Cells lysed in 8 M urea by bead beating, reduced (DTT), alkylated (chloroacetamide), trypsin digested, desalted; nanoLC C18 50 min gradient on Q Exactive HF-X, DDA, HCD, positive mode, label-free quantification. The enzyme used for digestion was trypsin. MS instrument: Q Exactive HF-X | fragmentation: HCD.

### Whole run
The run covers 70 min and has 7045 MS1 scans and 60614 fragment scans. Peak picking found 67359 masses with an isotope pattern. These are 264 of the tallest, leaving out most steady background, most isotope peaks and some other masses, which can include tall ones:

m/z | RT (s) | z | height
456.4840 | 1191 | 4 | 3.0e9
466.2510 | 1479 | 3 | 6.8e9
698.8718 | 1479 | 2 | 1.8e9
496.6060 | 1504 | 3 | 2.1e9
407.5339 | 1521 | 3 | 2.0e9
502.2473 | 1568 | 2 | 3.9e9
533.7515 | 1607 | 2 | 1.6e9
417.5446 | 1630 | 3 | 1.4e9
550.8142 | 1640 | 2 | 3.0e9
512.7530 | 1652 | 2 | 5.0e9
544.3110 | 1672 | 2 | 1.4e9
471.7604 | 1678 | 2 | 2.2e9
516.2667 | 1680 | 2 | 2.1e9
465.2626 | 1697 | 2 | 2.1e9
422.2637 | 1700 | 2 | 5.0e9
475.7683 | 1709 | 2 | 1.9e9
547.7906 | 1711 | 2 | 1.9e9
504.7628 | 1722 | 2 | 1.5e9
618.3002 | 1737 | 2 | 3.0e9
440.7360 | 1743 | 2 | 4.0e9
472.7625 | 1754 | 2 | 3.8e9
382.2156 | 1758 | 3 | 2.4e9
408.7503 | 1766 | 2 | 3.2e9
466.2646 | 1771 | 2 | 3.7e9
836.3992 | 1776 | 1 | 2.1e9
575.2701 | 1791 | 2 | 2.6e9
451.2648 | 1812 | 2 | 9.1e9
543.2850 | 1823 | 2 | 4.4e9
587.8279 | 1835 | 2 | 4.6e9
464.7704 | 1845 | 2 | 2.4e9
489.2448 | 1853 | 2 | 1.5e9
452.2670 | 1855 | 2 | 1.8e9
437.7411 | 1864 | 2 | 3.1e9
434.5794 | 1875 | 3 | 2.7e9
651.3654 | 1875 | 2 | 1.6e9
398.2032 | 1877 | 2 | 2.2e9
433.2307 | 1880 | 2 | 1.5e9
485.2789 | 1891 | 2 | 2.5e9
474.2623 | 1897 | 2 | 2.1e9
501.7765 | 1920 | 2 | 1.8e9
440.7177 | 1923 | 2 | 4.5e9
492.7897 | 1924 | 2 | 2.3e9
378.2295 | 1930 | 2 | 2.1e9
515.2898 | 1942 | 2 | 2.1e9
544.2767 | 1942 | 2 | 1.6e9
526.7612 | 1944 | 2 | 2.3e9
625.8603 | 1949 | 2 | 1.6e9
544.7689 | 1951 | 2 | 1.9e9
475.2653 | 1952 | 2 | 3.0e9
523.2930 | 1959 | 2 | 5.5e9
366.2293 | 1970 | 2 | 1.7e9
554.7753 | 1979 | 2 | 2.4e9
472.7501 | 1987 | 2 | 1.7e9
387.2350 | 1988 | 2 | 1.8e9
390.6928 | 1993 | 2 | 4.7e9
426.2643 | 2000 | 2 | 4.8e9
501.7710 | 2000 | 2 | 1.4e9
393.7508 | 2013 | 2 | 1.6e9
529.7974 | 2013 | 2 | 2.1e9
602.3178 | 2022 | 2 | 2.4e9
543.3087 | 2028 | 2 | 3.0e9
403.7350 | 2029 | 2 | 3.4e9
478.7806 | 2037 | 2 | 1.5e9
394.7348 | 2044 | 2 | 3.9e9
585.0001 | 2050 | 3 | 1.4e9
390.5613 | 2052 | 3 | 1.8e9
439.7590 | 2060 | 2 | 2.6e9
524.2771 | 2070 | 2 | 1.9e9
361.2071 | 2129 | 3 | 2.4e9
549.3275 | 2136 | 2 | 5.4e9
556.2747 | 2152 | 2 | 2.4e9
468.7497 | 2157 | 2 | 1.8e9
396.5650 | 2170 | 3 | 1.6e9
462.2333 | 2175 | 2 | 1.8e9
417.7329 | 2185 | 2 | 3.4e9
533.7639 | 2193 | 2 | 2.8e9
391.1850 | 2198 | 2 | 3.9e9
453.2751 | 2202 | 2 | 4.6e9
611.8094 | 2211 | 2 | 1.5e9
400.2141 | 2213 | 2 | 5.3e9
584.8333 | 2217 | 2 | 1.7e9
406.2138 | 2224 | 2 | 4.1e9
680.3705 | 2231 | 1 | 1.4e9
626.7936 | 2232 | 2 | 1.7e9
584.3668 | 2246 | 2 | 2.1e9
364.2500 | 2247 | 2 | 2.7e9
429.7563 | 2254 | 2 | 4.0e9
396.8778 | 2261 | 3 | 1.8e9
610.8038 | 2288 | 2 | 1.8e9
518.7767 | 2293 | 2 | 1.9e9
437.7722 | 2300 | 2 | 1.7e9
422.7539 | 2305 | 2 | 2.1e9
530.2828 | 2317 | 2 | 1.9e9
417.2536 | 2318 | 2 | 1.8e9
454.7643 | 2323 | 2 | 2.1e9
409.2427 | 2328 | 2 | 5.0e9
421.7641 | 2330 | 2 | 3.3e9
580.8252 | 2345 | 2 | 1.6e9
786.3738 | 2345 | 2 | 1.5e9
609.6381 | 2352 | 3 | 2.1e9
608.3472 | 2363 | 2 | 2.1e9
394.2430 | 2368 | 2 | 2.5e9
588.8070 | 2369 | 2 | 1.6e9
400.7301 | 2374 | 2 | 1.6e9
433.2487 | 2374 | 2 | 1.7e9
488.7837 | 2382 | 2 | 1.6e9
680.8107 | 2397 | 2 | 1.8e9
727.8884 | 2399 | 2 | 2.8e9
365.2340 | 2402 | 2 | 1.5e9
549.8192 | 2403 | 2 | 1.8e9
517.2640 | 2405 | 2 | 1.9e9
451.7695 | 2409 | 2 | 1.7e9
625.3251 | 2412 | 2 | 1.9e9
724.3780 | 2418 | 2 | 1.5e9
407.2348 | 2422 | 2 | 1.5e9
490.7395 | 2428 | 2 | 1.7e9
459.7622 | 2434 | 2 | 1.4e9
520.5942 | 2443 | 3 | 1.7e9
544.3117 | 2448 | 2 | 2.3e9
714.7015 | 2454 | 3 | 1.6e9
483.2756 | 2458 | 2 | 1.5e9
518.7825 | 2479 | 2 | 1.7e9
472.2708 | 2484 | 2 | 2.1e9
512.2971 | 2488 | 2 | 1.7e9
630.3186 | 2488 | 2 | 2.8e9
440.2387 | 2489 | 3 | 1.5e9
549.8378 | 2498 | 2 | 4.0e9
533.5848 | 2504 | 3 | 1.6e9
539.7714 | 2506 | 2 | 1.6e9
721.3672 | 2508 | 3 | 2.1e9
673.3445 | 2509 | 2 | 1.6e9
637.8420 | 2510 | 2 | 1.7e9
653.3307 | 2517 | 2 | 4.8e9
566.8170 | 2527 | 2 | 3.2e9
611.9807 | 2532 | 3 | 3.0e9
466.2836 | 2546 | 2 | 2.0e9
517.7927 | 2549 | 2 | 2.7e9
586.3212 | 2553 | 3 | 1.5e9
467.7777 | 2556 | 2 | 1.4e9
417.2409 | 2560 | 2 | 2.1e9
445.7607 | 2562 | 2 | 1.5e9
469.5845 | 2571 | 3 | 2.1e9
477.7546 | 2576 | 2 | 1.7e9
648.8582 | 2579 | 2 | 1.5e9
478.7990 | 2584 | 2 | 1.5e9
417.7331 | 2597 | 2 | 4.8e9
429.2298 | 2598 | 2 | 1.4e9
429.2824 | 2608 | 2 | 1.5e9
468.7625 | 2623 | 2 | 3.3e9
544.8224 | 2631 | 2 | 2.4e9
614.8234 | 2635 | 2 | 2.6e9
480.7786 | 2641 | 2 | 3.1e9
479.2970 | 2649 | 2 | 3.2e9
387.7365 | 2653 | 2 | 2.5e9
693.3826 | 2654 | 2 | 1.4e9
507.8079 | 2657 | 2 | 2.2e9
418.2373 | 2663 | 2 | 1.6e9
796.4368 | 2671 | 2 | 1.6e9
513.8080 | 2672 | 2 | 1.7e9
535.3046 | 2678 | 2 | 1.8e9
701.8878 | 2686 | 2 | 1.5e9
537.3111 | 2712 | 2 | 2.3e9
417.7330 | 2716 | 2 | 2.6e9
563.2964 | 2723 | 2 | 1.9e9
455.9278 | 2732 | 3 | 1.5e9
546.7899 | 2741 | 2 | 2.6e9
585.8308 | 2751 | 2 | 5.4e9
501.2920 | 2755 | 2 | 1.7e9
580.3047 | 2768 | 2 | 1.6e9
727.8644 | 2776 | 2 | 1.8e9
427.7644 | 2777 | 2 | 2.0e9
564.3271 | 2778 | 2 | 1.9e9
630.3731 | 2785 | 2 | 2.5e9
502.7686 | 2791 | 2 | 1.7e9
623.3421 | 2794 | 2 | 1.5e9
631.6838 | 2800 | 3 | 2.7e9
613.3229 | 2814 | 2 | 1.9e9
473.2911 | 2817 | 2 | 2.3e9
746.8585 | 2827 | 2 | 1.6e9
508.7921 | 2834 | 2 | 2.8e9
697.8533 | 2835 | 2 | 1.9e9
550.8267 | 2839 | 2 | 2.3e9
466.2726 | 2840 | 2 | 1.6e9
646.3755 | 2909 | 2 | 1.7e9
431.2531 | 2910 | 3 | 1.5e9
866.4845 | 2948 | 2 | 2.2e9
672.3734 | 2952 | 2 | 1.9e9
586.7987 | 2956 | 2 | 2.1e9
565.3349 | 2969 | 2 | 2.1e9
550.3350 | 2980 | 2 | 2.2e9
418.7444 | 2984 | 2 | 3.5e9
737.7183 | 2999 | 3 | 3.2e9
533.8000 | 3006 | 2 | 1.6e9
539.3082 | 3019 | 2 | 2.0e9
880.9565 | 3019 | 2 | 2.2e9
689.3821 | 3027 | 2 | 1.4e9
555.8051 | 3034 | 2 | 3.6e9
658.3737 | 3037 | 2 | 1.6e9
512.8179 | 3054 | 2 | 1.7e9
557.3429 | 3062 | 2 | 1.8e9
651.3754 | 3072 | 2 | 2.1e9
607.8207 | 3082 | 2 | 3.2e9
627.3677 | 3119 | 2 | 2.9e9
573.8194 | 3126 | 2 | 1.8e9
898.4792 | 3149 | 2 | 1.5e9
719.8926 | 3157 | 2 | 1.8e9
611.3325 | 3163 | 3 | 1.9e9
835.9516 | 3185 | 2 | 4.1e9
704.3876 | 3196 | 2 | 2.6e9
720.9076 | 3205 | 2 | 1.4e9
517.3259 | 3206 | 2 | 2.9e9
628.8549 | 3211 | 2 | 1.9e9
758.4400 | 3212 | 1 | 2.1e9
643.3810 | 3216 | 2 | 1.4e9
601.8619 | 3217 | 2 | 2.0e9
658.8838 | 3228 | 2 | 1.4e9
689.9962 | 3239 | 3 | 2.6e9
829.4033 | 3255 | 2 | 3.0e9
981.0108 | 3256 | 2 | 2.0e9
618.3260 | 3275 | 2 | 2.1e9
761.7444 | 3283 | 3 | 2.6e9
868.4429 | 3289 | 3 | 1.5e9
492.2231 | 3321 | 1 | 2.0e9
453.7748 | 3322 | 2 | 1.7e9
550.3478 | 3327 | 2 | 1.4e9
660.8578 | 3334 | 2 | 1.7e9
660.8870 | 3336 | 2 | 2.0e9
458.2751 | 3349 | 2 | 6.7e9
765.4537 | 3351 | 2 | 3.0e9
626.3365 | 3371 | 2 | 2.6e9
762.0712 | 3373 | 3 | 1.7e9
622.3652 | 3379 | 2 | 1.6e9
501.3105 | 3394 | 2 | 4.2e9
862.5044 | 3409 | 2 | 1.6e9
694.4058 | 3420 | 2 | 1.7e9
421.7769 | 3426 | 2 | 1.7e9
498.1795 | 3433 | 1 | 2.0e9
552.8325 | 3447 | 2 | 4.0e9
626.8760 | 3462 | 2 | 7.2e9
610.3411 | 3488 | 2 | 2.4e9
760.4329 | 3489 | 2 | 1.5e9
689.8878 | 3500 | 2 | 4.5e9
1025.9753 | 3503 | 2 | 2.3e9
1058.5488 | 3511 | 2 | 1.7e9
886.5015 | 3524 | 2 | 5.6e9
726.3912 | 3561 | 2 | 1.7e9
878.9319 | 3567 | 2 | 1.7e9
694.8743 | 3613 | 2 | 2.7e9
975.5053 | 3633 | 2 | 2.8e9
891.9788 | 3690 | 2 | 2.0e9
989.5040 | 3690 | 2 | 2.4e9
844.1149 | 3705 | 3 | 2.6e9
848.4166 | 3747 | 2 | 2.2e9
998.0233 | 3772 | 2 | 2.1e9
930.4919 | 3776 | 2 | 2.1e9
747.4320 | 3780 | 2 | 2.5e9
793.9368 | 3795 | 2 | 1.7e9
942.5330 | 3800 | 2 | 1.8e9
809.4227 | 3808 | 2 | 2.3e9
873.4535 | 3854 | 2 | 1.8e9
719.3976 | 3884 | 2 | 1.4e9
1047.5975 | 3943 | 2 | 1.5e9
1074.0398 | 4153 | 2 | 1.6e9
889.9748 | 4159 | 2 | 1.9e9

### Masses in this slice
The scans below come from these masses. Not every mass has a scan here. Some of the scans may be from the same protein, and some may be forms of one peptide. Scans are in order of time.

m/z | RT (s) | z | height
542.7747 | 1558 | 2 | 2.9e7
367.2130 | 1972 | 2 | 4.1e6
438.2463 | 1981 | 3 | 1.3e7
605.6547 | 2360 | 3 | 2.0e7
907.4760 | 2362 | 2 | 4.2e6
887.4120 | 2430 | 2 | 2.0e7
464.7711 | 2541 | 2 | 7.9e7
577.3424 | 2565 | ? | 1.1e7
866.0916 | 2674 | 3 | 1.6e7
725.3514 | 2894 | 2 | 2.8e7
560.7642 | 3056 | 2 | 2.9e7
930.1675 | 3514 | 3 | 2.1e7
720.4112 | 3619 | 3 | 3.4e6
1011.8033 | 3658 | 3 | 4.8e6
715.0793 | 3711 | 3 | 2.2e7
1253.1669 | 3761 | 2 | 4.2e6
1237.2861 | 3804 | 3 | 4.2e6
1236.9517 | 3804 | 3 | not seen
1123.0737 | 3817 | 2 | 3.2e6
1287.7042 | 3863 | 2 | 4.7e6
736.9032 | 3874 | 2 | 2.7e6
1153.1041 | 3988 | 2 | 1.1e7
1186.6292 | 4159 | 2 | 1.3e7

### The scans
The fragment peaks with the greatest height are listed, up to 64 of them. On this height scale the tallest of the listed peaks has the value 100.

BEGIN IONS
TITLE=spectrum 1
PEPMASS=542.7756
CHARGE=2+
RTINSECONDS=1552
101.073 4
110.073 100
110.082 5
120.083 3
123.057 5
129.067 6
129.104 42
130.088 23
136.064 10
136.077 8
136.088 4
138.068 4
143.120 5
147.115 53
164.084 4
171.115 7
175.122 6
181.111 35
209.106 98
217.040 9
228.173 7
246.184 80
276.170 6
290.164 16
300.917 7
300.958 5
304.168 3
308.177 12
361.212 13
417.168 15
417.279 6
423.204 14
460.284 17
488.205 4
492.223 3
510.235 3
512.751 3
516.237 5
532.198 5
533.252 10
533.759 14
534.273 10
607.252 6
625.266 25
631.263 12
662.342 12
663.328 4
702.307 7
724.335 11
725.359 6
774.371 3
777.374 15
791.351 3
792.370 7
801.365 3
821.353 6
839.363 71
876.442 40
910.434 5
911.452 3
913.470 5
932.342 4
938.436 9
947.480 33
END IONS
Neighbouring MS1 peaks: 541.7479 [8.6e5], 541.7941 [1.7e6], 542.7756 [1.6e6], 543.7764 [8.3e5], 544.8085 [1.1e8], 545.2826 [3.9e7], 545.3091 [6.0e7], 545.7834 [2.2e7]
Peaks accounted for:
  147.12 y1+ +K
  246.18 y2+ +V
  361.21 y3+ +D
  460.28 y4+ +V
  662.34 y6+ +SD
  777.37 y7+ +D
  876.44 y8+ +V
  947.48 y9+ +A
  209.11 b2+ +HA
  308.18 b3+ +V
  423.20 b4+ +D
  510.24 b5+ +S
  625.27 b6+ +D
  724.34 b7+ +V
  839.36 b8+ +D
  938.44 b9+ +V
  129.10 y1-H2O+
  130.09 y1-NH3+
  228.17 y2-H2O+
  290.16 b3-H2O+
  492.22 b5-H2O+
  607.25 b6-H2O+
  821.35 b8-H2O+
  181.11 a2+
  910.43 a9+
  143.12 internal AV-CO
  171.12 internal AV
  417.17 internal VDSD
  110.07 imm(H)
Candidate peptides: {"HAVDSDVDVK": "almost certain"}
Source protein: FIG145533: Methyltransferase (C122C_0993, A0ABM9V4X2)

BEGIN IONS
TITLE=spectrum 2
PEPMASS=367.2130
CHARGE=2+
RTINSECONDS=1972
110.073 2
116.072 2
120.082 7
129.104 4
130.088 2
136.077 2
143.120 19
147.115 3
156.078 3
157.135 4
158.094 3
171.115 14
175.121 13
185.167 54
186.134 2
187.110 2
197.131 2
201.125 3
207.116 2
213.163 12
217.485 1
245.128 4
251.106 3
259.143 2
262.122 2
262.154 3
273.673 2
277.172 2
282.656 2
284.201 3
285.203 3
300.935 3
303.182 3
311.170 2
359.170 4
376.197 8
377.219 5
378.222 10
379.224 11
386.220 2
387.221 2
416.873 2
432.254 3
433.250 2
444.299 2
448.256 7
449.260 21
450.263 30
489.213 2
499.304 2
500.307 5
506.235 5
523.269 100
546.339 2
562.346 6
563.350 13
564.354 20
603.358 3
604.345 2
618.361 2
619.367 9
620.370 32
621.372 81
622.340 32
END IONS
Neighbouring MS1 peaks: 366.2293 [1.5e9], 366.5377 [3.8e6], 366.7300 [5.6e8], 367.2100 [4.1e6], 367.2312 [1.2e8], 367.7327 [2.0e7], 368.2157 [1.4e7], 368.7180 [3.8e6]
Peaks accounted for: nothing assigned
Candidate peptides: no peptide assigned

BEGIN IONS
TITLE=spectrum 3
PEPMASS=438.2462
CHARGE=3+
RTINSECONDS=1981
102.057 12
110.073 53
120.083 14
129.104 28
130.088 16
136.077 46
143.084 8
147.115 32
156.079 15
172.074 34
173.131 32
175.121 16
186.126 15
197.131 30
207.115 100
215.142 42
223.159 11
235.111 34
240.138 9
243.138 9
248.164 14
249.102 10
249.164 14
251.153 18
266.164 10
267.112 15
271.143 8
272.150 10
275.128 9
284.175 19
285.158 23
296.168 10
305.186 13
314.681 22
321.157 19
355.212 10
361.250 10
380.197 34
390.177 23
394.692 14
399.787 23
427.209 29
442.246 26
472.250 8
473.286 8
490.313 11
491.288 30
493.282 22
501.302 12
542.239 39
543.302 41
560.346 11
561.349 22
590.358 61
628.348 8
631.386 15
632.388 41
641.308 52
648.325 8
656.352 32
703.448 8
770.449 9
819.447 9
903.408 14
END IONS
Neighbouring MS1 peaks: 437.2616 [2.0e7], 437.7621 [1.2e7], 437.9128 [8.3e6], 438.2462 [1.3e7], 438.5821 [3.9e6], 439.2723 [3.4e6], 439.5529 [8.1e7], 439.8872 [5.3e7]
Peaks accounted for:
  147.12 y1+ +K
  284.18 y2+ +H
  355.21 y3+ +A
  442.25 y4+ +S
  543.30 y5+ +T
  272.15 y5++
  819.45 y7+ +YL
  243.14 b2+ +IE
  380.20 b3+ +H
  493.28 b4+ +L
  656.35 b5+ +Y
  129.10 y1-H2O+
  130.09 y1-NH3+
  266.16 y2-H2O+
  215.14 a2+
  628.35 a5+
  491.29 internal LYLT
  102.06 imm(E)
  110.07 imm(H)
  136.08 imm(Y)
Candidate peptides: {"IEHLYLTSAHK with an M+1 precursor": "almost certain"}
Source protein: NH(3)-dependent NAD(+) synthetase (nadE, A0A9Q3XSL6)

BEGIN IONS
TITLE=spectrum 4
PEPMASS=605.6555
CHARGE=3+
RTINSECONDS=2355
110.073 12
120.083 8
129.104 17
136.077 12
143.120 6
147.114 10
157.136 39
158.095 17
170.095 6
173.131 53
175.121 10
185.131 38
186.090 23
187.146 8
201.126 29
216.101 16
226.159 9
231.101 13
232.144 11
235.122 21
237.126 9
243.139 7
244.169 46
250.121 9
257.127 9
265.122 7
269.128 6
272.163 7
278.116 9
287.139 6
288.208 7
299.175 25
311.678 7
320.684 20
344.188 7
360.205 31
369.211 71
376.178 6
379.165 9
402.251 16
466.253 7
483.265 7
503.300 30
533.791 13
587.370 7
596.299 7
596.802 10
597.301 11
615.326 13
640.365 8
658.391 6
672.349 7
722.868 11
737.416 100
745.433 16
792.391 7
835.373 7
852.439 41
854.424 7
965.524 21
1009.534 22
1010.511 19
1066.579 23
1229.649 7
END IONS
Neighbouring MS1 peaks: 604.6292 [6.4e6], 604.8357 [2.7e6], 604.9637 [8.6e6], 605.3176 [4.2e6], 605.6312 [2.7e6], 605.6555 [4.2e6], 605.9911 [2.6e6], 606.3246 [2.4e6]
Peaks accounted for:
  175.12 y1+ +R
  232.14 y2+ +G
  402.25 y4+ +AV
  503.30 y5+ +T
  640.37 y6+ +H
  320.68 y6++
  737.42 y7+ +P
  369.21 y7++
  852.44 y8+ +D
  965.52 y9+ +I
  483.27 y9++
  1066.58 y10+ +T
  533.79 y10++
  1229.65 y11+ +Y
  615.33 y11++
  672.35 y12++ +N
  722.87 y13++ +T
  185.13 b2+ +IA
  299.18 b3+ +N
  158.10 y1-NH3+
  311.68 y6-H2O++
  360.21 y7-H2O++
  157.14 a2+
  186.09 internal AN
  216.10 internal TN
  235.12 internal PH
  237.13 internal YT-CO
  250.12 internal NY-CO
  257.13 internal ANA
  265.12 internal YT
  269.13 internal NAT-H2O
  272.16 internal TAV
  278.12 internal NY
  287.14 internal NAT
  379.17 internal TNY
  110.07 imm(H)
  136.08 imm(Y)
Candidate peptides: {"IANATNYTIDPHTAVGR with an M+1 precursor": "almost certain"}
Source protein: Threonine synthase (C122C_0619, A0ABM9V187)

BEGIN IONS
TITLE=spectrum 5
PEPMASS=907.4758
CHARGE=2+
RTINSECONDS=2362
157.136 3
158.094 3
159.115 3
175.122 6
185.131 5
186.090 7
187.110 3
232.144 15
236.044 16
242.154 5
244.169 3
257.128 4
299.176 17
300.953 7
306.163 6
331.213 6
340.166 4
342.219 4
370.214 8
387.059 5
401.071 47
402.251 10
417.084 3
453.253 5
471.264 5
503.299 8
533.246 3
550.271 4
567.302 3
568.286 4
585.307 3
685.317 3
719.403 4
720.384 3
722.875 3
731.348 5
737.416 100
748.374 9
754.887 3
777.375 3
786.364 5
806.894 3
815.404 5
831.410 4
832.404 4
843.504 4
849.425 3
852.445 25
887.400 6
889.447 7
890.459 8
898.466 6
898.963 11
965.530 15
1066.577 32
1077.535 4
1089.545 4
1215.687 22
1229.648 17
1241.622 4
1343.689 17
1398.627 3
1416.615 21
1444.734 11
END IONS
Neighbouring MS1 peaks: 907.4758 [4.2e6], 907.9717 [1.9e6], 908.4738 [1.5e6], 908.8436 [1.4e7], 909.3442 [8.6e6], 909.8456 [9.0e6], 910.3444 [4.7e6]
Peaks accounted for:
  175.12 y1+ +R
  232.14 y2+ +G
  331.21 y3+ +V
  402.25 y4+ +A
  503.30 y5+ +T
  737.42 y7+ +PH
  852.45 y8+ +D
  965.53 y9+ +I
  1066.58 y10+ +T
  1229.65 y11+ +Y
  1343.69 y12+ +N
  1444.73 y13+ +T
  722.88 y13++
  185.13 b2+ +IA
  299.18 b3+ +N
  370.21 b4+ +A
  471.26 b5+ +T
  585.31 b6+ +N
  748.37 b7+ +Y
  849.43 b8+ +T
  1077.54 b10+ +ID
  158.09 y1-NH3+
  719.40 y7-H2O+
  720.38 y7-NH3+
  806.89 y15-NH3++
  453.25 b5-H2O+
  567.30 b6-H2O+
  568.29 b6-NH3+
  731.35 b7-NH3+
  831.41 b8-H2O+
  157.14 a2+
  342.22 a4+
  898.47 precursor-H2O++
  898.96 precursor-NH3++
  186.09 internal AN
  257.13 internal ANA
Candidate peptides: {"IANATNYTIDPHTAVGR": "almost certain"}
Source protein: Threonine synthase (C122C_0619, A0ABM9V187)

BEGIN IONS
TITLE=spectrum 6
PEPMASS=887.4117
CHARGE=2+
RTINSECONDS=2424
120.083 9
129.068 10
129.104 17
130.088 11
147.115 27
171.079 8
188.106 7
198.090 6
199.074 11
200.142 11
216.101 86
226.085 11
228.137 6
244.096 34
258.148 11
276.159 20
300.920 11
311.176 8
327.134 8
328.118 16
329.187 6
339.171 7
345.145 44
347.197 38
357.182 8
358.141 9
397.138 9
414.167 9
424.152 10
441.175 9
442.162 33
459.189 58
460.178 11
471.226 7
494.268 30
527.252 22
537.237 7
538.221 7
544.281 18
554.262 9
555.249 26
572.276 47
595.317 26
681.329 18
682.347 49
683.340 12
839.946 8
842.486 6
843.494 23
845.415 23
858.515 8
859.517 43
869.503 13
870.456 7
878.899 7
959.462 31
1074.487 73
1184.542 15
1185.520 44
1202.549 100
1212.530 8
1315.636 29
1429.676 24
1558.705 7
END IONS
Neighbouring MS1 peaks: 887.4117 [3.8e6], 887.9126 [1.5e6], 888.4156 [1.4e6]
Peaks accounted for:
  147.12 y1+ +K
  276.16 y2+ +E
  347.20 y3+ +A
  494.27 y4+ +F
  595.32 y5+ +T
  682.35 y6+ +S
  845.42 y7+ +Y
  959.46 y8+ +N
  1074.49 y9+ +D
  1202.55 y10+ +Q
  1315.64 y11+ +I
  1429.68 y12+ +N
  216.10 b2+ +TN
  345.15 b3+ +E
  459.19 b4+ +N
  572.28 b5+ +I
  129.10 y1-H2O+
  130.09 y1-NH3+
  258.15 y2-H2O+
  329.19 y3-H2O+
  471.23 y8-H2O++
  1184.54 y10-H2O+
  1185.52 y10-NH3+
  198.09 b2-H2O+
  199.07 b2-NH3+
  327.13 b3-H2O+
  328.12 b3-NH3+
  441.18 b4-H2O+
  442.16 b4-NH3+
  554.26 b5-H2O+
  555.25 b5-NH3+
  188.11 a2+
  544.28 a5+
  878.90 precursor-NH3++
  200.14 internal NI-CO
  226.09 internal NE-H2O
  228.14 internal NI
  244.10 internal NE
  339.17 internal ENI-H2O
  357.18 internal ENI
  358.14 internal NEN
  120.08 imm(F)
Candidate peptides: {"TNENIQDNYSTFAEK": "almost certain"}
Source protein: FIG145533: Methyltransferase (C122C_0993, A0ABM9V4X2)

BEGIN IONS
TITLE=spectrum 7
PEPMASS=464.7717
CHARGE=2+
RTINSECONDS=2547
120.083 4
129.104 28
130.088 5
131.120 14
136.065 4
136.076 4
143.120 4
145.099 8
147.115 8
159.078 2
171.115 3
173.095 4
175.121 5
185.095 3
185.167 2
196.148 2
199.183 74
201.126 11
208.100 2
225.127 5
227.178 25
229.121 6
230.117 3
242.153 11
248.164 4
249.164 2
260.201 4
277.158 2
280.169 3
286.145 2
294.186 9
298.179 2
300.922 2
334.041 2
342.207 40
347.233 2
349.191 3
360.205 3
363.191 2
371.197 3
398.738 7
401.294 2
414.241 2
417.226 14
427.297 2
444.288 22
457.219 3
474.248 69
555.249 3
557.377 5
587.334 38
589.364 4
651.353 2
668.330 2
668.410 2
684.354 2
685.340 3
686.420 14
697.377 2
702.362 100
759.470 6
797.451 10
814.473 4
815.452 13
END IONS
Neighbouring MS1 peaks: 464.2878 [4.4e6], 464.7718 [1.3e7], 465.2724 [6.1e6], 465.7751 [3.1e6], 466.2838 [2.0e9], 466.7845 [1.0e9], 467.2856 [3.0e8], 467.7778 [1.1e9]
Peaks accounted for:
  175.12 y1+ +R
  360.21 y4+ +GAG
  417.23 y5+ +G
  474.25 y6+ +G
  587.33 y7+ +L
  702.36 y8+ +D
  815.45 y9+ +L
  227.18 b2+ +IL
  342.21 b3+ +D
  457.22 y6-NH3+
  684.35 y8-H2O+
  685.34 y8-NH3+
  199.18 a2+
  143.12 internal LG-CO
  171.12 internal LG
  201.13 internal LD-CO
  229.12 internal LD
  286.15 internal DLG
Candidate peptides: {"ILDLGGGAGR": "about even", "LLDLGGGAGR": "about even"}
Source protein: FIG145533: Methyltransferase (C122C_0993, A0ABM9V4X2)

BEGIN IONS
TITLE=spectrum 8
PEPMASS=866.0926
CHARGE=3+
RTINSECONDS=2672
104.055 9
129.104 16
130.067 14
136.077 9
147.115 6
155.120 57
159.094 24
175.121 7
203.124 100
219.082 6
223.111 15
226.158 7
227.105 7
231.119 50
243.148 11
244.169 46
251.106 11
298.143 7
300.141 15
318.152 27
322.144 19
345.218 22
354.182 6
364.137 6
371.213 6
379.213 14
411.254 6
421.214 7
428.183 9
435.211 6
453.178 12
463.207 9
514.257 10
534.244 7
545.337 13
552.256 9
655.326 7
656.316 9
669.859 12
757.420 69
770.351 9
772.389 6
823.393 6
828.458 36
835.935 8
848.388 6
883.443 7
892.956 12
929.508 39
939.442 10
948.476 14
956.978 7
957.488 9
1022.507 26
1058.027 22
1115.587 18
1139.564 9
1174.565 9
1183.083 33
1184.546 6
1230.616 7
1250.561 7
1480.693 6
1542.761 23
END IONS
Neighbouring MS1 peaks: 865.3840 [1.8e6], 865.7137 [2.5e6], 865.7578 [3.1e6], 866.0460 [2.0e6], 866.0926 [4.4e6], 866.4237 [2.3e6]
Peaks accounted for: nothing assigned
Candidate peptides: no confident match

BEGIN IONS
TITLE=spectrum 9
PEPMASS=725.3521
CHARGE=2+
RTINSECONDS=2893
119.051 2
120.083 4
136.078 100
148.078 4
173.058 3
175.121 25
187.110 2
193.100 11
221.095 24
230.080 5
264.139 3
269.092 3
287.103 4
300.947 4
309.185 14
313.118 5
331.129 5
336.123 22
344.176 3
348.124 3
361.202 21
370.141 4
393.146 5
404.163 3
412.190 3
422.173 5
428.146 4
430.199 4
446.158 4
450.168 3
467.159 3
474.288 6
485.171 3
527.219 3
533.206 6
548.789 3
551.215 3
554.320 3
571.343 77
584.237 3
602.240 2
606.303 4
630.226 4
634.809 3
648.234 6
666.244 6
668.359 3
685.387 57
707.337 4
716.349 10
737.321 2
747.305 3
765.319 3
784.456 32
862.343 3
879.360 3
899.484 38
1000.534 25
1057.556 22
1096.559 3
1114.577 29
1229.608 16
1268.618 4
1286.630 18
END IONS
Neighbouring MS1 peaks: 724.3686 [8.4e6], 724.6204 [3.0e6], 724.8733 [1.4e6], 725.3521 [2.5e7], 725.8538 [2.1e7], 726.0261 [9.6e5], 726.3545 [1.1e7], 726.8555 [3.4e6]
Peaks accounted for:
  175.12 y1+ +R
  361.20 y2+ +W
  474.29 y3+ +L
  571.34 y4+ +P
  685.39 y5+ +N
  784.46 y6+ +V
  899.48 y7+ +D
  1000.53 y8+ +T
  1057.56 y9+ +G
  1114.58 y10+ +G
  1229.61 y11+ +D
  1286.63 y12+ +G
  221.10 b2+ +YG
  336.12 b3+ +D
  393.15 b4+ +G
  450.17 b5+ +G
  551.22 b6+ +T
  666.24 b7+ +D
  765.32 b8+ +V
  879.36 b9+ +N
  344.18 y2-NH3+
  554.32 y4-NH3+
  668.36 y5-NH3+
  1096.56 y10-H2O+
  548.79 y10-H2O++
  606.30 y11-H2O++
  1268.62 y12-H2O+
  634.81 y12-H2O++
  533.21 b6-H2O+
  648.23 b7-H2O+
  747.31 b8-H2O+
  193.10 a2+
  422.17 a5+
  737.32 a8+
  716.35 precursor-H2O++
  173.06 internal GD
  230.08 internal GDG
  287.10 internal GDGG
  331.13 internal DGGT
  430.20 internal TDVN
  136.08 imm(Y)
Candidate peptides: {"YGDGGTDVNPLWR": "almost certain"}
Source protein: NH(3)-dependent NAD(+) synthetase (nadE, A0A9Q3XSL6)

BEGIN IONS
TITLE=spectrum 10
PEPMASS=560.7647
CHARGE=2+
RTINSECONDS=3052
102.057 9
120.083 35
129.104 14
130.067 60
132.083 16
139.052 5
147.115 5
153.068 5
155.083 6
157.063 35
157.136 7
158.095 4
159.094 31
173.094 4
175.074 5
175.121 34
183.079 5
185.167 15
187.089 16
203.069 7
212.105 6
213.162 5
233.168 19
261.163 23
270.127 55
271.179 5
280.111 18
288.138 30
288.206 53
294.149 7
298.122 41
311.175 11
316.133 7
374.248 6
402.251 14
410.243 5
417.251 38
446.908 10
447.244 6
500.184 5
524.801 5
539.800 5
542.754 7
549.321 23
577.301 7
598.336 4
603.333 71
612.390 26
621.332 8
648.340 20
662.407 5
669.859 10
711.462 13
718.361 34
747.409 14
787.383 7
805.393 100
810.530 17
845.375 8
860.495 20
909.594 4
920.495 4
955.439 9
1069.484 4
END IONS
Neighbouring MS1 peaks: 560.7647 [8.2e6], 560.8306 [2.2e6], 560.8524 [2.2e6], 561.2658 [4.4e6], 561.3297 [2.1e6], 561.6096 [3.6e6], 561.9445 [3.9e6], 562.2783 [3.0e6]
Peaks accounted for:
  175.12 y1+ +R
  288.21 y2+ +L
  417.25 y3+ +E
  603.33 y4+ +W
  718.36 y5+ +D
  805.39 y6+ +S
  316.13 b2+ +EW
  158.10 y1-NH3+
  271.18 y2-NH3+
  787.38 y6-H2O+
  298.12 b2-H2O+
  500.18 b4-H2O+
  102.06 a1+
  288.14 a2+
  175.07 internal SD-CO
  203.07 internal SD
  159.09 imm(W)
Candidate peptides: {"EWSDWELR": "almost certain"}
Source protein: FIG145533: Methyltransferase (C122C_0993, A0ABM9V4X2)
Another precursor seems to contribute: NPVVVPILNR [z=2] - b2+ 212.11, b3+ 311.18, y3+ 402.25, b4+ 410.24, y5+ 612.39, y6+ 711.46, y7+ 810.53, y8+ 909.59

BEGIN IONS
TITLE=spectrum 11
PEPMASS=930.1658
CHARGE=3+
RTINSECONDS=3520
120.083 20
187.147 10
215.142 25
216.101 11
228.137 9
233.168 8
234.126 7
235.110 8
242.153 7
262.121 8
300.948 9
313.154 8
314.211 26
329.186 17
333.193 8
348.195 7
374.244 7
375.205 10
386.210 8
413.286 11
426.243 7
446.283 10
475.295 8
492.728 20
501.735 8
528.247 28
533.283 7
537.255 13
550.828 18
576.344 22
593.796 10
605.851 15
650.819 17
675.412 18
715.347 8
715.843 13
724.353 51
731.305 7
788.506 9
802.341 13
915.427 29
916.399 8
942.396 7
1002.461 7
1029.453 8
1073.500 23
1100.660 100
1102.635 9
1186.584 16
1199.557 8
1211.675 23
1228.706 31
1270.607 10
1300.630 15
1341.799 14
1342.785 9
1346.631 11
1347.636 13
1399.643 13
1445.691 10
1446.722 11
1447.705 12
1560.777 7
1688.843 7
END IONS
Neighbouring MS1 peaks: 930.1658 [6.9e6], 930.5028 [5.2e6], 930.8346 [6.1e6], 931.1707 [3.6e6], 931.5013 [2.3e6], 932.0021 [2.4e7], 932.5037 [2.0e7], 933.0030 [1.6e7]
Peaks accounted for:
  374.24 y3+ +NIK
  475.30 y4+ +T
  576.34 y5+ +T
  675.41 y6+ +V
  550.83 y10++
  1228.71 y11+ +Q
  1341.80 y12+ +I
  731.31 b6+
  802.34 b7+ +A
  915.43 b8+ +I
  1002.46 b9+ +S
  501.74 b9++
  1073.50 b10+ +A
  537.26 b10++
  1186.58 b11+ +L
  593.80 b11++
  1300.63 b12+ +N
  650.82 b12++
  1447.71 b13+ +F
  724.35 b13++
  1560.78 b14+ +I
  1688.84 b15+ +Q
  1211.68 y11-NH3+
  605.85 y11-H2O++
  492.73 b9-H2O++
  528.25 b10-H2O++
  715.35 b13-H2O++
  715.84 b13-NH3++
  216.10 internal SQ
  228.14 internal LN
  234.13 internal NF-CO
  242.15 internal IQ
  262.12 internal NF
  313.15 internal QPS
  314.21 internal IVT
  329.19 internal SQI
  375.21 internal LNF
  386.21 internal SALN
  426.24 internal IQPS
  120.08 imm(F)
Candidate peptides: {"QRDESDAISALNFIQPSQIVTTNIK": "almost certain"}
Source protein: NH(3)-dependent NAD(+) synthetase (nadE, A0A9Q3XSL6)

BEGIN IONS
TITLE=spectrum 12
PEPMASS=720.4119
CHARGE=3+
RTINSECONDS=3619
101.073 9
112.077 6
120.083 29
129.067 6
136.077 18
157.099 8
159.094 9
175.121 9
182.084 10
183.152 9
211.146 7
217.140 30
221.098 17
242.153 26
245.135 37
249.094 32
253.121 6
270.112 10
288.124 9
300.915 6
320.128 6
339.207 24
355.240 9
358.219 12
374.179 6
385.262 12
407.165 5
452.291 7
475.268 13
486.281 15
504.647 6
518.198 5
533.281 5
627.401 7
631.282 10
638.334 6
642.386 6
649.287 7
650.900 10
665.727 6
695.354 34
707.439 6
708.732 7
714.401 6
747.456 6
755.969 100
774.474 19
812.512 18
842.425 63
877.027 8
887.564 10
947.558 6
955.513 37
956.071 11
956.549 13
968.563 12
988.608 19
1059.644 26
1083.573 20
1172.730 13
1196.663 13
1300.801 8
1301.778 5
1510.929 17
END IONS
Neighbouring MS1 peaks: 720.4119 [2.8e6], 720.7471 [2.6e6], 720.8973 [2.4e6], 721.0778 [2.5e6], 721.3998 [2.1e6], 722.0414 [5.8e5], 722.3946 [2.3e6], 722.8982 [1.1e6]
Peaks accounted for:
  175.12 y1+ +R
  385.26 y3+ +PI
  627.40 y5+ +NK
  774.47 y6+ +F
  887.56 y7+ +L
  988.61 y8+ +T
  1059.64 y9+ +A
  1172.73 y10+ +I
  1300.80 y11+ +Q
  650.90 y11++
  707.44 y12++ +I
  1510.93 y13+ +P
  755.97 y13++
  812.51 y14++ +I
  877.03 y15++ +E
  956.07 y17++ +GT
  249.09 b2+ +M(+15.99)T
  407.17 b4+ +GT
  642.39 y11-NH3++
  747.46 y13-NH3++
  947.56 y17-NH3++
  518.20 b5-H2O+
  631.28 b6-H2O+
  221.10 a2+
  714.40 precursor-H2O+++
  183.15 internal IP-CO
  211.15 internal IP
  242.15 internal IQ
  270.11 internal GTE-H2O
  288.12 internal GTE
  339.21 internal PIQ
  355.24 internal IQI
  452.29 internal IPIQ
  101.07 imm(Q)
  120.08 imm(F)
Candidate peptides: {"M(+15.99)TGTEIPIQIATLFNKPIR": "almost certain"}
Source protein: Threonine synthase (C122C_0619, A0ABM9V187)

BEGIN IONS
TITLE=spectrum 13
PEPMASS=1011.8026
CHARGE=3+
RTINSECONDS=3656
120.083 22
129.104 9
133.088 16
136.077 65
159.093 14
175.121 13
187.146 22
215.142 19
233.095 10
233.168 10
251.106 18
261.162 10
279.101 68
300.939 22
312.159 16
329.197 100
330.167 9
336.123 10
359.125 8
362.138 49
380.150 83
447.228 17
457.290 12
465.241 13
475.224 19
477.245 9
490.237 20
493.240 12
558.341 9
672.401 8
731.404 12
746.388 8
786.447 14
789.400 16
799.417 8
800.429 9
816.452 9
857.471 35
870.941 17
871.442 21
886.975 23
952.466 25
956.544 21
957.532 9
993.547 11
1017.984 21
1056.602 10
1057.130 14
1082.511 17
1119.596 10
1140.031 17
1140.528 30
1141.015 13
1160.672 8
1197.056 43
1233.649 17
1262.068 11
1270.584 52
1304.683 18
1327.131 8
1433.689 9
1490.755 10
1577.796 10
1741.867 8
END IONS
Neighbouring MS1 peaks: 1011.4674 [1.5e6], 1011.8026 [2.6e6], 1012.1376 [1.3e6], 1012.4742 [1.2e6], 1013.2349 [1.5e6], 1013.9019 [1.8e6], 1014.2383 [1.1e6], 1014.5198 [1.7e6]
Peaks accounted for:
  175.12 y1+ +R
  329.20 y3+ +PG
  457.29 y4+ +K
  558.34 y5+ +T
  857.47 y8+ +ANN
  956.54 y9+ +V
  1119.60 y10+ +Y
  1233.65 y11+ +N
  1304.68 y12+ +A
  1490.76 y13+ +W
  1577.80 y14+ +S
  789.40 y14++
  870.94 y15++ +Y
  952.47 y16++ +Y
  1017.98 y17++ +M
  1082.51 y18++ +E
  1140.03 y19++ +D
  1197.06 y20++ +N
  1270.58 y21++ +F
  1327.13 y22++ +L
  279.10 b2+ +YD
  380.15 b3+ +T
  493.24 b4+ +L
  1262.07 y21-NH3++
  362.14 b3-H2O+
  475.22 b4-H2O+
  251.11 a2+
  465.24 a4+
  187.15 internal TL-CO
  215.14 internal TL
  233.17 internal LF-CO
  261.16 internal LF
  312.16 internal DTL-H2O
  330.17 internal DTL
  359.13 internal NDE
  490.24 internal LFND
  120.08 imm(F)
  136.08 imm(Y)
  159.09 imm(W)
  871.44 y15++ 13C
  1140.53 y19++ 13C
Candidate peptides: {"YDTLFNDEMYYSWANYVANNTKPGR with an M+1 precursor": "almost certain"}
Source protein: FIG145533: Methyltransferase (C122C_0993, A0ABM9V4X2)

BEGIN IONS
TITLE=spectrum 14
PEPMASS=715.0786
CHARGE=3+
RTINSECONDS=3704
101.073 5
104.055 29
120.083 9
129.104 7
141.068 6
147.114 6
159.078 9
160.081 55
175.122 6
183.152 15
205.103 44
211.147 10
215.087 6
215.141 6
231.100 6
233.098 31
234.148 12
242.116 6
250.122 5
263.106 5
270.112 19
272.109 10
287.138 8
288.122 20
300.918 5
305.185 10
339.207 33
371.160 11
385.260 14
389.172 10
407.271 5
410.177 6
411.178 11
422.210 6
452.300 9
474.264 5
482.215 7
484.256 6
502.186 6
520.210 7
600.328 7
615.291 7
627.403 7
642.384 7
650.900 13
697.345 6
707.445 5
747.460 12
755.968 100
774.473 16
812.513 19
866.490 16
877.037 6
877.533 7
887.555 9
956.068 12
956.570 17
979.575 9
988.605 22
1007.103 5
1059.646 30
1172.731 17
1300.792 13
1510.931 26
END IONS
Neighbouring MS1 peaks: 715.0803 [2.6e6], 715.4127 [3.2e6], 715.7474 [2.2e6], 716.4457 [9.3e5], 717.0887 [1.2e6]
Relative to scan 12, the neutral mass is about 16.00 Da lighter. Recurring here: that scan's y11+, y11++, y12++, y13+, y13++, y14++, y15++ and y17++. Moved by the same mass: scan 12's b2+ to 233.10.
Peaks accounted for:
  175.12 y1+ +R
  385.26 y3+ +PI
  627.40 y5+ +NK
  774.47 y6+ +F
  887.56 y7+ +L
  988.61 y8+ +T
  1059.65 y9+ +A
  1172.73 y10+ +I
  1300.79 y11+ +Q
  650.90 y11++
  707.45 y12++ +I
  1510.93 y13+ +P
  755.97 y13++
  812.51 y14++ +I
  877.04 y15++ +E
  956.07 y17++ +GT
  233.10 b2+ +MT
  520.21 b5+ +GTE
  642.38 y11-NH3++
  747.46 y13-NH3++
  215.09 b2-H2O+
  272.11 b3-H2O+
  615.29 b6-H2O+
  205.10 a2+
  141.07 internal TG-H2O
  159.08 internal TG
  183.15 internal IP-CO
  211.15 internal IP
  215.14 internal TL
  231.10 internal TE
  270.11 internal GTE-H2O
  288.12 internal GTE
  339.21 internal PIQ
  389.17 internal TGTE
  101.07 imm(Q)
  104.06 imm(M)
  120.08 imm(F)
  877.53 y15++ 13C
  956.57 y17++ 13C
Candidate peptides: {"MTGTEIPIQIATLFNKPIR": "almost certain"}
Source protein: Threonine synthase (C122C_0619, A0ABM9V187)

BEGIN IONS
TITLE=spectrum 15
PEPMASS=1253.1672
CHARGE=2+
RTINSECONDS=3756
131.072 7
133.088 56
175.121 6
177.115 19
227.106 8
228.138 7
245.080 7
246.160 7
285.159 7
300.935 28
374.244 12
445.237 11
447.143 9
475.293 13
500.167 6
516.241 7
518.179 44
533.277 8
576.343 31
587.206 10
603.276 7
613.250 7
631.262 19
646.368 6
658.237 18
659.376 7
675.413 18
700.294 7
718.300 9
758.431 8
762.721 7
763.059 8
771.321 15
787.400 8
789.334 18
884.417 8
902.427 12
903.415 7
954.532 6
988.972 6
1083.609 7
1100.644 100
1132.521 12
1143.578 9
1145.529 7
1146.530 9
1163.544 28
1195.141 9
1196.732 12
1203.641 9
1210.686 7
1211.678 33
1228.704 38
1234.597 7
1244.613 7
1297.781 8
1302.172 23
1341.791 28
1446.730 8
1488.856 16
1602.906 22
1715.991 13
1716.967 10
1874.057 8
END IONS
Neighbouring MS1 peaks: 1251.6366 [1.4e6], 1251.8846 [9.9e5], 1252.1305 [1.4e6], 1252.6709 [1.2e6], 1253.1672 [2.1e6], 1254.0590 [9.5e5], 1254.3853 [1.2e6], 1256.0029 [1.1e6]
Peaks accounted for:
  374.24 y3+ +NIK
  475.29 y4+ +T
  576.34 y5+ +T
  675.41 y6+ +V
  1100.64 y10+
  1228.70 y11+ +Q
  1341.79 y12+ +I
  1488.86 y13+ +F
  1602.91 y14+ +N
  1715.99 y15+ +L
  1874.06 y17+ +SA
  1195.14 y22++
  245.08 b2+ +DE
  447.14 b4+ +SD
  518.18 b5+ +A
  631.26 b6+ +I
  718.30 b7+ +S
  789.33 b8+ +A
  902.43 b9+ +L
  1163.54 b11+ +NF
  1083.61 y10-NH3+
  1210.69 y11-H2O+
  1211.68 y11-NH3+
  500.17 b5-H2O+
  613.25 b6-H2O+
  700.29 b7-H2O+
  771.32 b8-H2O+
  884.42 b9-H2O+
  1145.53 b11-H2O+
  228.14 internal LN
  1146.53 b11-H2O+ 13C
Candidate peptides: {"DESDAISALNFIQPSQIVTTNIK with an M+1 precursor": "almost certain"}
Source protein: NH(3)-dependent NAD(+) synthetase (nadE, A0A9Q3XSL6)

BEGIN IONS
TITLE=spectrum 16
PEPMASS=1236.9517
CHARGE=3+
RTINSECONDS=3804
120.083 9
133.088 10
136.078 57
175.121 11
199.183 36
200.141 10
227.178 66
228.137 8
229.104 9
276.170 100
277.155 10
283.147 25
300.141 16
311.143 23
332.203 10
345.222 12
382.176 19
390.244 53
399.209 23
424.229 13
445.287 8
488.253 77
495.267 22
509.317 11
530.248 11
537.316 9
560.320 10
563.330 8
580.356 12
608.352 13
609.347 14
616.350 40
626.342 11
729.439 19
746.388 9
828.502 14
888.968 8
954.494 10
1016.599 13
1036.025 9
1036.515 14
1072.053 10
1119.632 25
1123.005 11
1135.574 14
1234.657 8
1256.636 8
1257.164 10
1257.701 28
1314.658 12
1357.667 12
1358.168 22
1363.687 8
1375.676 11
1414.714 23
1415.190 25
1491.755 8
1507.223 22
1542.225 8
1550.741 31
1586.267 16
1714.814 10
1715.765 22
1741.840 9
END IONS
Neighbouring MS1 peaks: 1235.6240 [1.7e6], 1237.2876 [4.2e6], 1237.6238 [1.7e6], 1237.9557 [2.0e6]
Peaks accounted for:
  175.12 y1+ +R
  276.17 y2+ +T
  488.25 y4+ +PD
  616.35 y5+ +K
  729.44 y6+ +I
  828.50 y7+ +V
  1119.63 y10+ +GAY
  560.32 y10++
  1234.66 y11+ +D
  1363.69 y12+ +E
  1491.76 y13+ +Q
  746.39 y13++
  888.97 y16++ +TAL
  954.49 y17++ +M
  1036.03 y18++ +Y
  1135.57 y20++ +QA
  1256.64 y22++ +EI
  1357.67 y24++ +SD
  1507.22 y27++ +GQN
  1550.74 y28++ +S
  1586.27 y29++ +A
  227.18 b2+ +LL
  390.24 b3+ +Y
  537.32 b4+ +F
  608.35 b5+ +A
  1542.23 y28-NH3++
  199.18 a2+
  509.32 a4+
  580.36 a5+
  283.15 internal YF-CO
  311.14 internal YF
  424.23 internal LYF
  495.27 internal LYFA
  120.08 imm(F)
  136.08 imm(Y)
  1358.17 y24++ 13C
Candidate peptides: {"LLYFASGQNSDEIQAYMTALQEDGAYVIKPDTR with an M+1 precursor": "almost certain"}
Source protein: Threonine synthase (C122C_0619, A0ABM9V187)

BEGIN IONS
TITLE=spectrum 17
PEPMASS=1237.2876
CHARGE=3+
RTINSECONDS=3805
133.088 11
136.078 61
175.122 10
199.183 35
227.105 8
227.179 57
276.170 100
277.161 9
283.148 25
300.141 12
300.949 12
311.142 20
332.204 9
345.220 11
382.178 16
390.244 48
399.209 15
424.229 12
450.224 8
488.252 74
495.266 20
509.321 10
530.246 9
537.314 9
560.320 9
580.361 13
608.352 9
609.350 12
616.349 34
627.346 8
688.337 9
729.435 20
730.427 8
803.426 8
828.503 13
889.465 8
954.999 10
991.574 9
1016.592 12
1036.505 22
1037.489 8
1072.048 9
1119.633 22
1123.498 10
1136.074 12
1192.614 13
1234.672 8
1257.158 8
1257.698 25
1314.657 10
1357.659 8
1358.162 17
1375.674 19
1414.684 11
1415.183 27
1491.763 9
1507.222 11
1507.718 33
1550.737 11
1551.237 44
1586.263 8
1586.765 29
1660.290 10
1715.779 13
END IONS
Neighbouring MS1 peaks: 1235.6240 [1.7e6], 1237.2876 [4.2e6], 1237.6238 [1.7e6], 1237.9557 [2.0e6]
Peaks accounted for:
  175.12 y1+ +R
  276.17 y2+ +T
  488.25 y4+ +PD
  616.35 y5+ +K
  729.44 y6+ +I
  828.50 y7+ +V
  991.57 y8+ +Y
  1119.63 y10+ +GA
  560.32 y10++
  1234.67 y11+ +D
  803.43 y14++ +LQ(+0.98)E
  889.47 y16++ +TA
  1036.51 y18++ +YM
  1072.05 y19++ +A
  1136.07 y20++ +Q
  1192.61 y21++ +I
  1314.66 y23++ +DE
  1358.16 y24++ +S
  1415.18 y25++ +N
  1507.72 y27++ +GQ
  1551.24 y28++ +S
  1586.77 y29++ +A
  1660.29 y30++ +F
  227.18 b2+ +LL
  390.24 b3+ +Y
  537.31 b4+ +F
  608.35 b5+ +A
  199.18 a2+
  509.32 a4+
  580.36 a5+
  277.16 internal LY
  283.15 internal YF-CO
  311.14 internal YF
  382.18 internal YFA
  424.23 internal LYF
  495.27 internal LYFA
  136.08 imm(Y)
  609.35 b5+ 13C
Candidate peptides: {"LLYFASGQNSDEIQAYMTALQ(+0.98)EDGAYVIKPDTR with an M+1 precursor": "highly likely"}
Source protein: Threonine synthase (C122C_0619, A0ABM9V187)

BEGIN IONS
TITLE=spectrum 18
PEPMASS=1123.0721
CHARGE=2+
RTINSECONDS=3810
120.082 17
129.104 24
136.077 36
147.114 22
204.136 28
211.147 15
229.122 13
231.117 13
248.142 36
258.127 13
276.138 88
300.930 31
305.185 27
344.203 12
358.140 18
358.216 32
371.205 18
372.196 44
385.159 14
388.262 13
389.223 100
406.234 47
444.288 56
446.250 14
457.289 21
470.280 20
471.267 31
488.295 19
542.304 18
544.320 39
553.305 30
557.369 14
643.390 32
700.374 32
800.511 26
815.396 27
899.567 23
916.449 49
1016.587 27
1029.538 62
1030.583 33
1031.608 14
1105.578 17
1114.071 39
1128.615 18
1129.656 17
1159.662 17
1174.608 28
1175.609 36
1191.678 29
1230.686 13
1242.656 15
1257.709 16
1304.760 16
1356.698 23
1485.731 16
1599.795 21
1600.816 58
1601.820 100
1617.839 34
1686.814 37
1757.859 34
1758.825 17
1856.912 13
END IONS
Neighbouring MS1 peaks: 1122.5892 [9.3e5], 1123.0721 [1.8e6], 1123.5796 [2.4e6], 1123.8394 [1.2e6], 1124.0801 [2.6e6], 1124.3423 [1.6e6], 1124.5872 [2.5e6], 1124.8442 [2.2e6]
Peaks accounted for:
  147.11 y1+ +K
  204.14 y2+ +G
  305.19 y3+ +T
  406.23 y4+ +T
  553.31 y5+ +F
  700.37 y6+ +F
  815.40 y7+ +D
  916.45 y8+ +T
  1029.54 y9+ +L
  1128.62 y10+ +V
  1242.66 y11+ +N
  1356.70 y12+ +N
  1485.73 y13+ +E
  1599.80 y14+ +N
  1686.81 y15+ +S
  1757.86 y16+ +A
  1856.91 y17+ +V
  276.14 b2+ +QF
  389.22 b3+ +I
  488.30 b4+ +V
  129.10 y1-H2O+
  258.13 b2-H2O+
  372.20 b3-NH3+
  470.28 b4-H2O+
  471.27 b4-NH3+
  542.30 b5-NH3+
  248.14 a2+
  1114.07 precursor-H2O++
  358.14 internal NEN
  120.08 imm(F)
Candidate peptides: {"QFIVASNENNVLTDFFTTGK": "almost certain"}
Source protein: Threonine synthase (C122C_0619, A0ABM9V187)

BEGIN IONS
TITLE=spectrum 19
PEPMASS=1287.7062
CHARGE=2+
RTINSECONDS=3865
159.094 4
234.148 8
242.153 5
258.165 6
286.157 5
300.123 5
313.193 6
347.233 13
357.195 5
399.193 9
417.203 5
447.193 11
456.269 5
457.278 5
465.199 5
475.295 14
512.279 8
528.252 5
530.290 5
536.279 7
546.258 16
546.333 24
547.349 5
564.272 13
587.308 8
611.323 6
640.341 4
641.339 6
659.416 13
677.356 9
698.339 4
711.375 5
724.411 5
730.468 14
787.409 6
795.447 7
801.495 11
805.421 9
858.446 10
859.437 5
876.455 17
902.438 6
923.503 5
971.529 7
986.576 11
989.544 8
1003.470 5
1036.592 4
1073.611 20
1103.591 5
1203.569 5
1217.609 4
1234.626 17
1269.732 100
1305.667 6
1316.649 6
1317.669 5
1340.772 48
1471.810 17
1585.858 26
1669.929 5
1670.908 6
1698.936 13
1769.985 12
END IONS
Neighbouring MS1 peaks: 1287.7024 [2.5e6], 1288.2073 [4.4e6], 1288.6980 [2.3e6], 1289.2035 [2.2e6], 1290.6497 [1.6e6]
Peaks accounted for:
  234.15 y2+ +SK
  347.23 y3+ +L
  475.30 y4+ +Q
  546.33 y5+ +A
  659.42 y6+ +L
  801.50 y8+ +AA
  986.58 y10+ +GQ
  1073.61 y11+ +S
  1269.73 y13+ +PV
  1340.77 y14+ +A
  1471.81 y15+ +M
  1585.86 y16+ +N
  1698.94 y17+ +L
  1769.99 y18+ +A
  465.20 b4+
  564.27 b5+ +V
  677.36 b6+ +L
  805.42 b7+ +Q
  876.46 b8+ +A
  989.54 b9+ +L
  1103.59 b10+ +N
  1234.63 b11+ +M
  1305.67 b12+ +A
  457.28 y4-H2O+
  447.19 b4-H2O+
  546.26 b5-H2O+
  787.41 b7-H2O+
  858.45 b8-H2O+
  859.44 b8-NH3+
  971.53 b9-H2O+
  1217.61 b11-NH3+
  536.28 a5+
  242.15 internal LQ
  313.19 internal LQA
  417.20 internal SETV
Candidate peptides: {"FSETVLQALNMAPVSGQAALAQLSK": "almost certain"}
Source protein: Threonine synthase (C122C_0619, A0ABM9V187)

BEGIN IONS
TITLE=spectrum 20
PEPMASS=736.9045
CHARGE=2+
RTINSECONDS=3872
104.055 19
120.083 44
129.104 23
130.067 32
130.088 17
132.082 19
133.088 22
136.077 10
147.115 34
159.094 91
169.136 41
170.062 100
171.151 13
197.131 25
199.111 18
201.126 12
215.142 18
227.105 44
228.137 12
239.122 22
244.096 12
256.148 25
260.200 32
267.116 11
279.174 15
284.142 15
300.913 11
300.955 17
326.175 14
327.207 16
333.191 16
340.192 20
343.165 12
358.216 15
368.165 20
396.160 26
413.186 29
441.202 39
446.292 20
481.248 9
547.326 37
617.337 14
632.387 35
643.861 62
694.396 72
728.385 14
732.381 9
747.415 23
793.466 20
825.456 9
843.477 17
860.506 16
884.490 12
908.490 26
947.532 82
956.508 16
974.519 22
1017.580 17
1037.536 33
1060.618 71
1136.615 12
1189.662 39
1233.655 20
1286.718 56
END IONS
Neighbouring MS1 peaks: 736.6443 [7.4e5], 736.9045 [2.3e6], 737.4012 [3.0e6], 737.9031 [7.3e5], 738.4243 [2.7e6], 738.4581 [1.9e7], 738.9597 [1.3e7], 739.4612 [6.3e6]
Peaks accounted for:
  147.12 y1+ +K
  260.20 y2+ +L
  632.39 y5+ +WSV
  747.42 y6+ +D
  860.51 y7+ +L
  947.53 y8+ +S
  1060.62 y9+ +I
  1189.66 y10+ +E
  1286.72 y11+ +P
  643.86 y11++
  284.14 b2+ +WP
  413.19 b3+ +E
  129.10 y1-H2O+
  130.09 y1-NH3+
  843.48 y7-NH3+
  256.15 a2+
  728.39 precursor-NH3++
  340.19 internal PEI
  159.09 imm(W)
Candidate peptides: {"WPEISLDWSVLK": "almost certain"}
Source protein: Threonine synthase (C122C_0619, A0ABM9V187)

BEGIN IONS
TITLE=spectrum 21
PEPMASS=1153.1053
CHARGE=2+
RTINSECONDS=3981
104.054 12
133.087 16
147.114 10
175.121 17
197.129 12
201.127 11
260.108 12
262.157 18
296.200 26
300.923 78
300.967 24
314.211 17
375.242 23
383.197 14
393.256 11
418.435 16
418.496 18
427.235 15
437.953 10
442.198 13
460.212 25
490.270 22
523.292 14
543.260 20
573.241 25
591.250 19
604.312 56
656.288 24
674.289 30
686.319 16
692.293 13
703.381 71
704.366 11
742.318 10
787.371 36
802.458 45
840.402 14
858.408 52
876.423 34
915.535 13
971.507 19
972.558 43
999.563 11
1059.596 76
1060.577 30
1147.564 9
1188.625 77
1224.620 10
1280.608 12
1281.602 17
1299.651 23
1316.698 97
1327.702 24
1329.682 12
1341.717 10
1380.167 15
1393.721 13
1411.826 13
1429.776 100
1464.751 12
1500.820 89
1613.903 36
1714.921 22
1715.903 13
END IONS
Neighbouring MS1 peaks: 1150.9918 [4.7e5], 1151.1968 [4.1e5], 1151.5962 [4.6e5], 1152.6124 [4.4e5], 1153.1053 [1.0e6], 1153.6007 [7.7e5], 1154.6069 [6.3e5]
Peaks accounted for:
  175.12 y1+ +R
  262.16 y2+ +S
  375.24 y3+ +L
  490.27 y4+ +D
  604.31 y5+ +N
  703.38 y6+ +V
  802.46 y7+ +V
  915.54 y8+ +L
  972.56 y9+ +G
  1059.60 y10+ +S
  1188.63 y11+ +E
  1316.70 y12+ +Q
  1429.78 y13+ +L
  1500.82 y14+ +A
  1613.90 y15+ +L
  460.21 b5+
  591.25 b6+ +M
  692.29 b7+ +T
  876.42 b9+ +LA
  442.20 b5-H2O+
  573.24 b6-H2O+
  674.29 b7-H2O+
  787.37 b8-H2O+
  858.41 b9-H2O+
  971.51 b10-H2O+
  201.13 internal LS
  104.05 imm(M)
Candidate peptides: {"TATDAMTLALQESGLVVNDLSR": "almost certain"}
Source protein: NH(3)-dependent NAD(+) synthetase (nadE, A0A9Q3XSL6)

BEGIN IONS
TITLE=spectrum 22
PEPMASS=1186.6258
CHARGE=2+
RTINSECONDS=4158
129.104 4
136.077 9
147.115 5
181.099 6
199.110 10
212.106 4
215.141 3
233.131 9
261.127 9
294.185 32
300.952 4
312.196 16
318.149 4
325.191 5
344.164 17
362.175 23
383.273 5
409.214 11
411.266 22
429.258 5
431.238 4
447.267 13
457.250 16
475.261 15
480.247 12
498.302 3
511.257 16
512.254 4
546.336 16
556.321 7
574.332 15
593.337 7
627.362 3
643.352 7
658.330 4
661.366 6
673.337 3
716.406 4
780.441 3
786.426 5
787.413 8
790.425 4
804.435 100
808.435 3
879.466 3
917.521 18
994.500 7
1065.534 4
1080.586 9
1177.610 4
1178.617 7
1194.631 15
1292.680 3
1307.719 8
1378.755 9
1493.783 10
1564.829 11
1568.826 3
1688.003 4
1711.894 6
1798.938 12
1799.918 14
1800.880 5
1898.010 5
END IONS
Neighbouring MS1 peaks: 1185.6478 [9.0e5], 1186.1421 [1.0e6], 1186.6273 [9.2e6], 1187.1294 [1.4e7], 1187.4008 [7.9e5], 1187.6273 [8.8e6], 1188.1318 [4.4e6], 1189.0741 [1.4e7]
Peaks accounted for:
  147.12 y1+ +K
  294.19 y2+ +F
  409.21 y3+ +D
  480.25 y4+ +A
  593.34 y5+ +L
  804.44 y7+ +PN
  917.52 y8+ +L
  1080.59 y9+ +Y
  1194.63 y10+ +N
  1307.72 y11+ +L
  1378.76 y12+ +A
  1493.78 y13+ +D
  1564.83 y14+ +A
  1711.89 y15+ +F
  1798.94 y16+ +S
  1898.01 y17+ +V
  261.13 b2+ +YP
  362.18 b3+ +T
  475.26 b4+ +I
  574.33 b5+ +V
  661.37 b6+ +S
  808.44 b7+ +F
  879.47 b8+ +A
  994.50 b9+ +D
  1065.53 b10+ +A
  1178.62 b11+ +L
  1292.68 b12+ +N
  1568.83 b14+ +YL
  129.10 y1-H2O+
  786.43 y7-H2O+
  787.41 y7-NH3+
  344.16 b3-H2O+
  457.25 b4-H2O+
  556.32 b5-H2O+
  643.35 b6-H2O+
  790.43 b7-H2O+
  233.13 a2+
  447.27 a4+
  546.34 a5+
  780.44 a7+
  181.10 internal PT-H2O
  199.11 internal PT
  212.11 internal PN
  215.14 internal TI
  312.20 internal PTI
  325.19 internal LPN
  411.27 internal PTIV
  498.30 internal PTIVS
  511.26 internal PNLAD
  658.33 internal PNLADF
  136.08 imm(Y)
Candidate peptides: {"YPTIVSFADALNYLPNLADFK": "almost certain"}
Source protein: FIG145533: Methyltransferase (C122C_0993, A0ABM9V4X2)

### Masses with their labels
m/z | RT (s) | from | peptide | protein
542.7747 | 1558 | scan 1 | HAVDSDVDVK | FIG145533: Methyltransferase (A0ABM9V4X2)
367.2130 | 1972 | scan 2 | unlabelled | -
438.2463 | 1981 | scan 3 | IEHLYLTSAHK with an M+1 precursor | nadE
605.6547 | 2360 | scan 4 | IANATNYTIDPHTAVGR with an M+1 precursor | Threonine synthase (A0ABM9V187)
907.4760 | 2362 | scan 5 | IANATNYTIDPHTAVGR | Threonine synthase (A0ABM9V187)
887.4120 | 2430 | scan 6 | TNENIQDNYSTFAEK | FIG145533: Methyltransferase (A0ABM9V4X2)
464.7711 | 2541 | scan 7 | ILDLGGGAGR (I or L uncertain) | FIG145533: Methyltransferase (A0ABM9V4X2)
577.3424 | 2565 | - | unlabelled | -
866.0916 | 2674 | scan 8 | unlabelled | -
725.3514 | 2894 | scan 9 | YGDGGTDVNPLWR | nadE
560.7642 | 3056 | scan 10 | EWSDWELR | FIG145533: Methyltransferase (A0ABM9V4X2)
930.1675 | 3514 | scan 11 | QRDESDAISALNFIQPSQIVTTNIK | nadE
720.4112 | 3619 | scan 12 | M(+15.99)TGTEIPIQIATLFNKPIR | Threonine synthase (A0ABM9V187)
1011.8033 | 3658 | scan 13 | YDTLFNDEMYYSWANYVANNTKPGR with an M+1 precursor | FIG145533: Methyltransferase (A0ABM9V4X2)
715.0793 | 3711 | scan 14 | MTGTEIPIQIATLFNKPIR | Threonine synthase (A0ABM9V187)
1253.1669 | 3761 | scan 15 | DESDAISALNFIQPSQIVTTNIK with an M+1 precursor | nadE
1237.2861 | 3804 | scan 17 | LLYFASGQNSDEIQAYMTALQ(+0.98)EDGAYVIKPDTR with an M+1 precursor | Threonine synthase (A0ABM9V187)
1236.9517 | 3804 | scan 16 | LLYFASGQNSDEIQAYMTALQEDGAYVIKPDTR with an M+1 precursor | Threonine synthase (A0ABM9V187)
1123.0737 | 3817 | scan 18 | QFIVASNENNVLTDFFTTGK | Threonine synthase (A0ABM9V187)
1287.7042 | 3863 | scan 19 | FSETVLQALNMAPVSGQAALAQLSK | Threonine synthase (A0ABM9V187)
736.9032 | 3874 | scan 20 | WPEISLDWSVLK | Threonine synthase (A0ABM9V187)
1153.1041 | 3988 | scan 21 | TATDAMTLALQESGLVVNDLSR | nadE
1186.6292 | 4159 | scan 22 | YPTIVSFADALNYLPNLADFK | FIG145533: Methyltransferase (A0ABM9V4X2)

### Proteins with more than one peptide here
- Scans 1, 6, 7, 10, 13 and 22: 6 peptides of FIG145533: Methyltransferase (C122C_0993, A0ABM9V4X2). These scans cover residues 21-70, 98-107 and 115-143 of its 271 residues.
- Scans 3, 9, 11, 15 and 21: 5 peptides of NH(3)-dependent NAD(+) synthetase (nadE, A0A9Q3XSL6). These scans cover residues 88-134, 174-186 and 251-261 of its 274 residues.
- Scans 4, 5, 12, 14, 16, 17, 18, 19 and 20: 6 peptides of Threonine synthase (C122C_0619, A0ABM9V187). These scans cover residues 36-47, 286-305, 331-363, 386-402 and 425-468 of its 487 residues.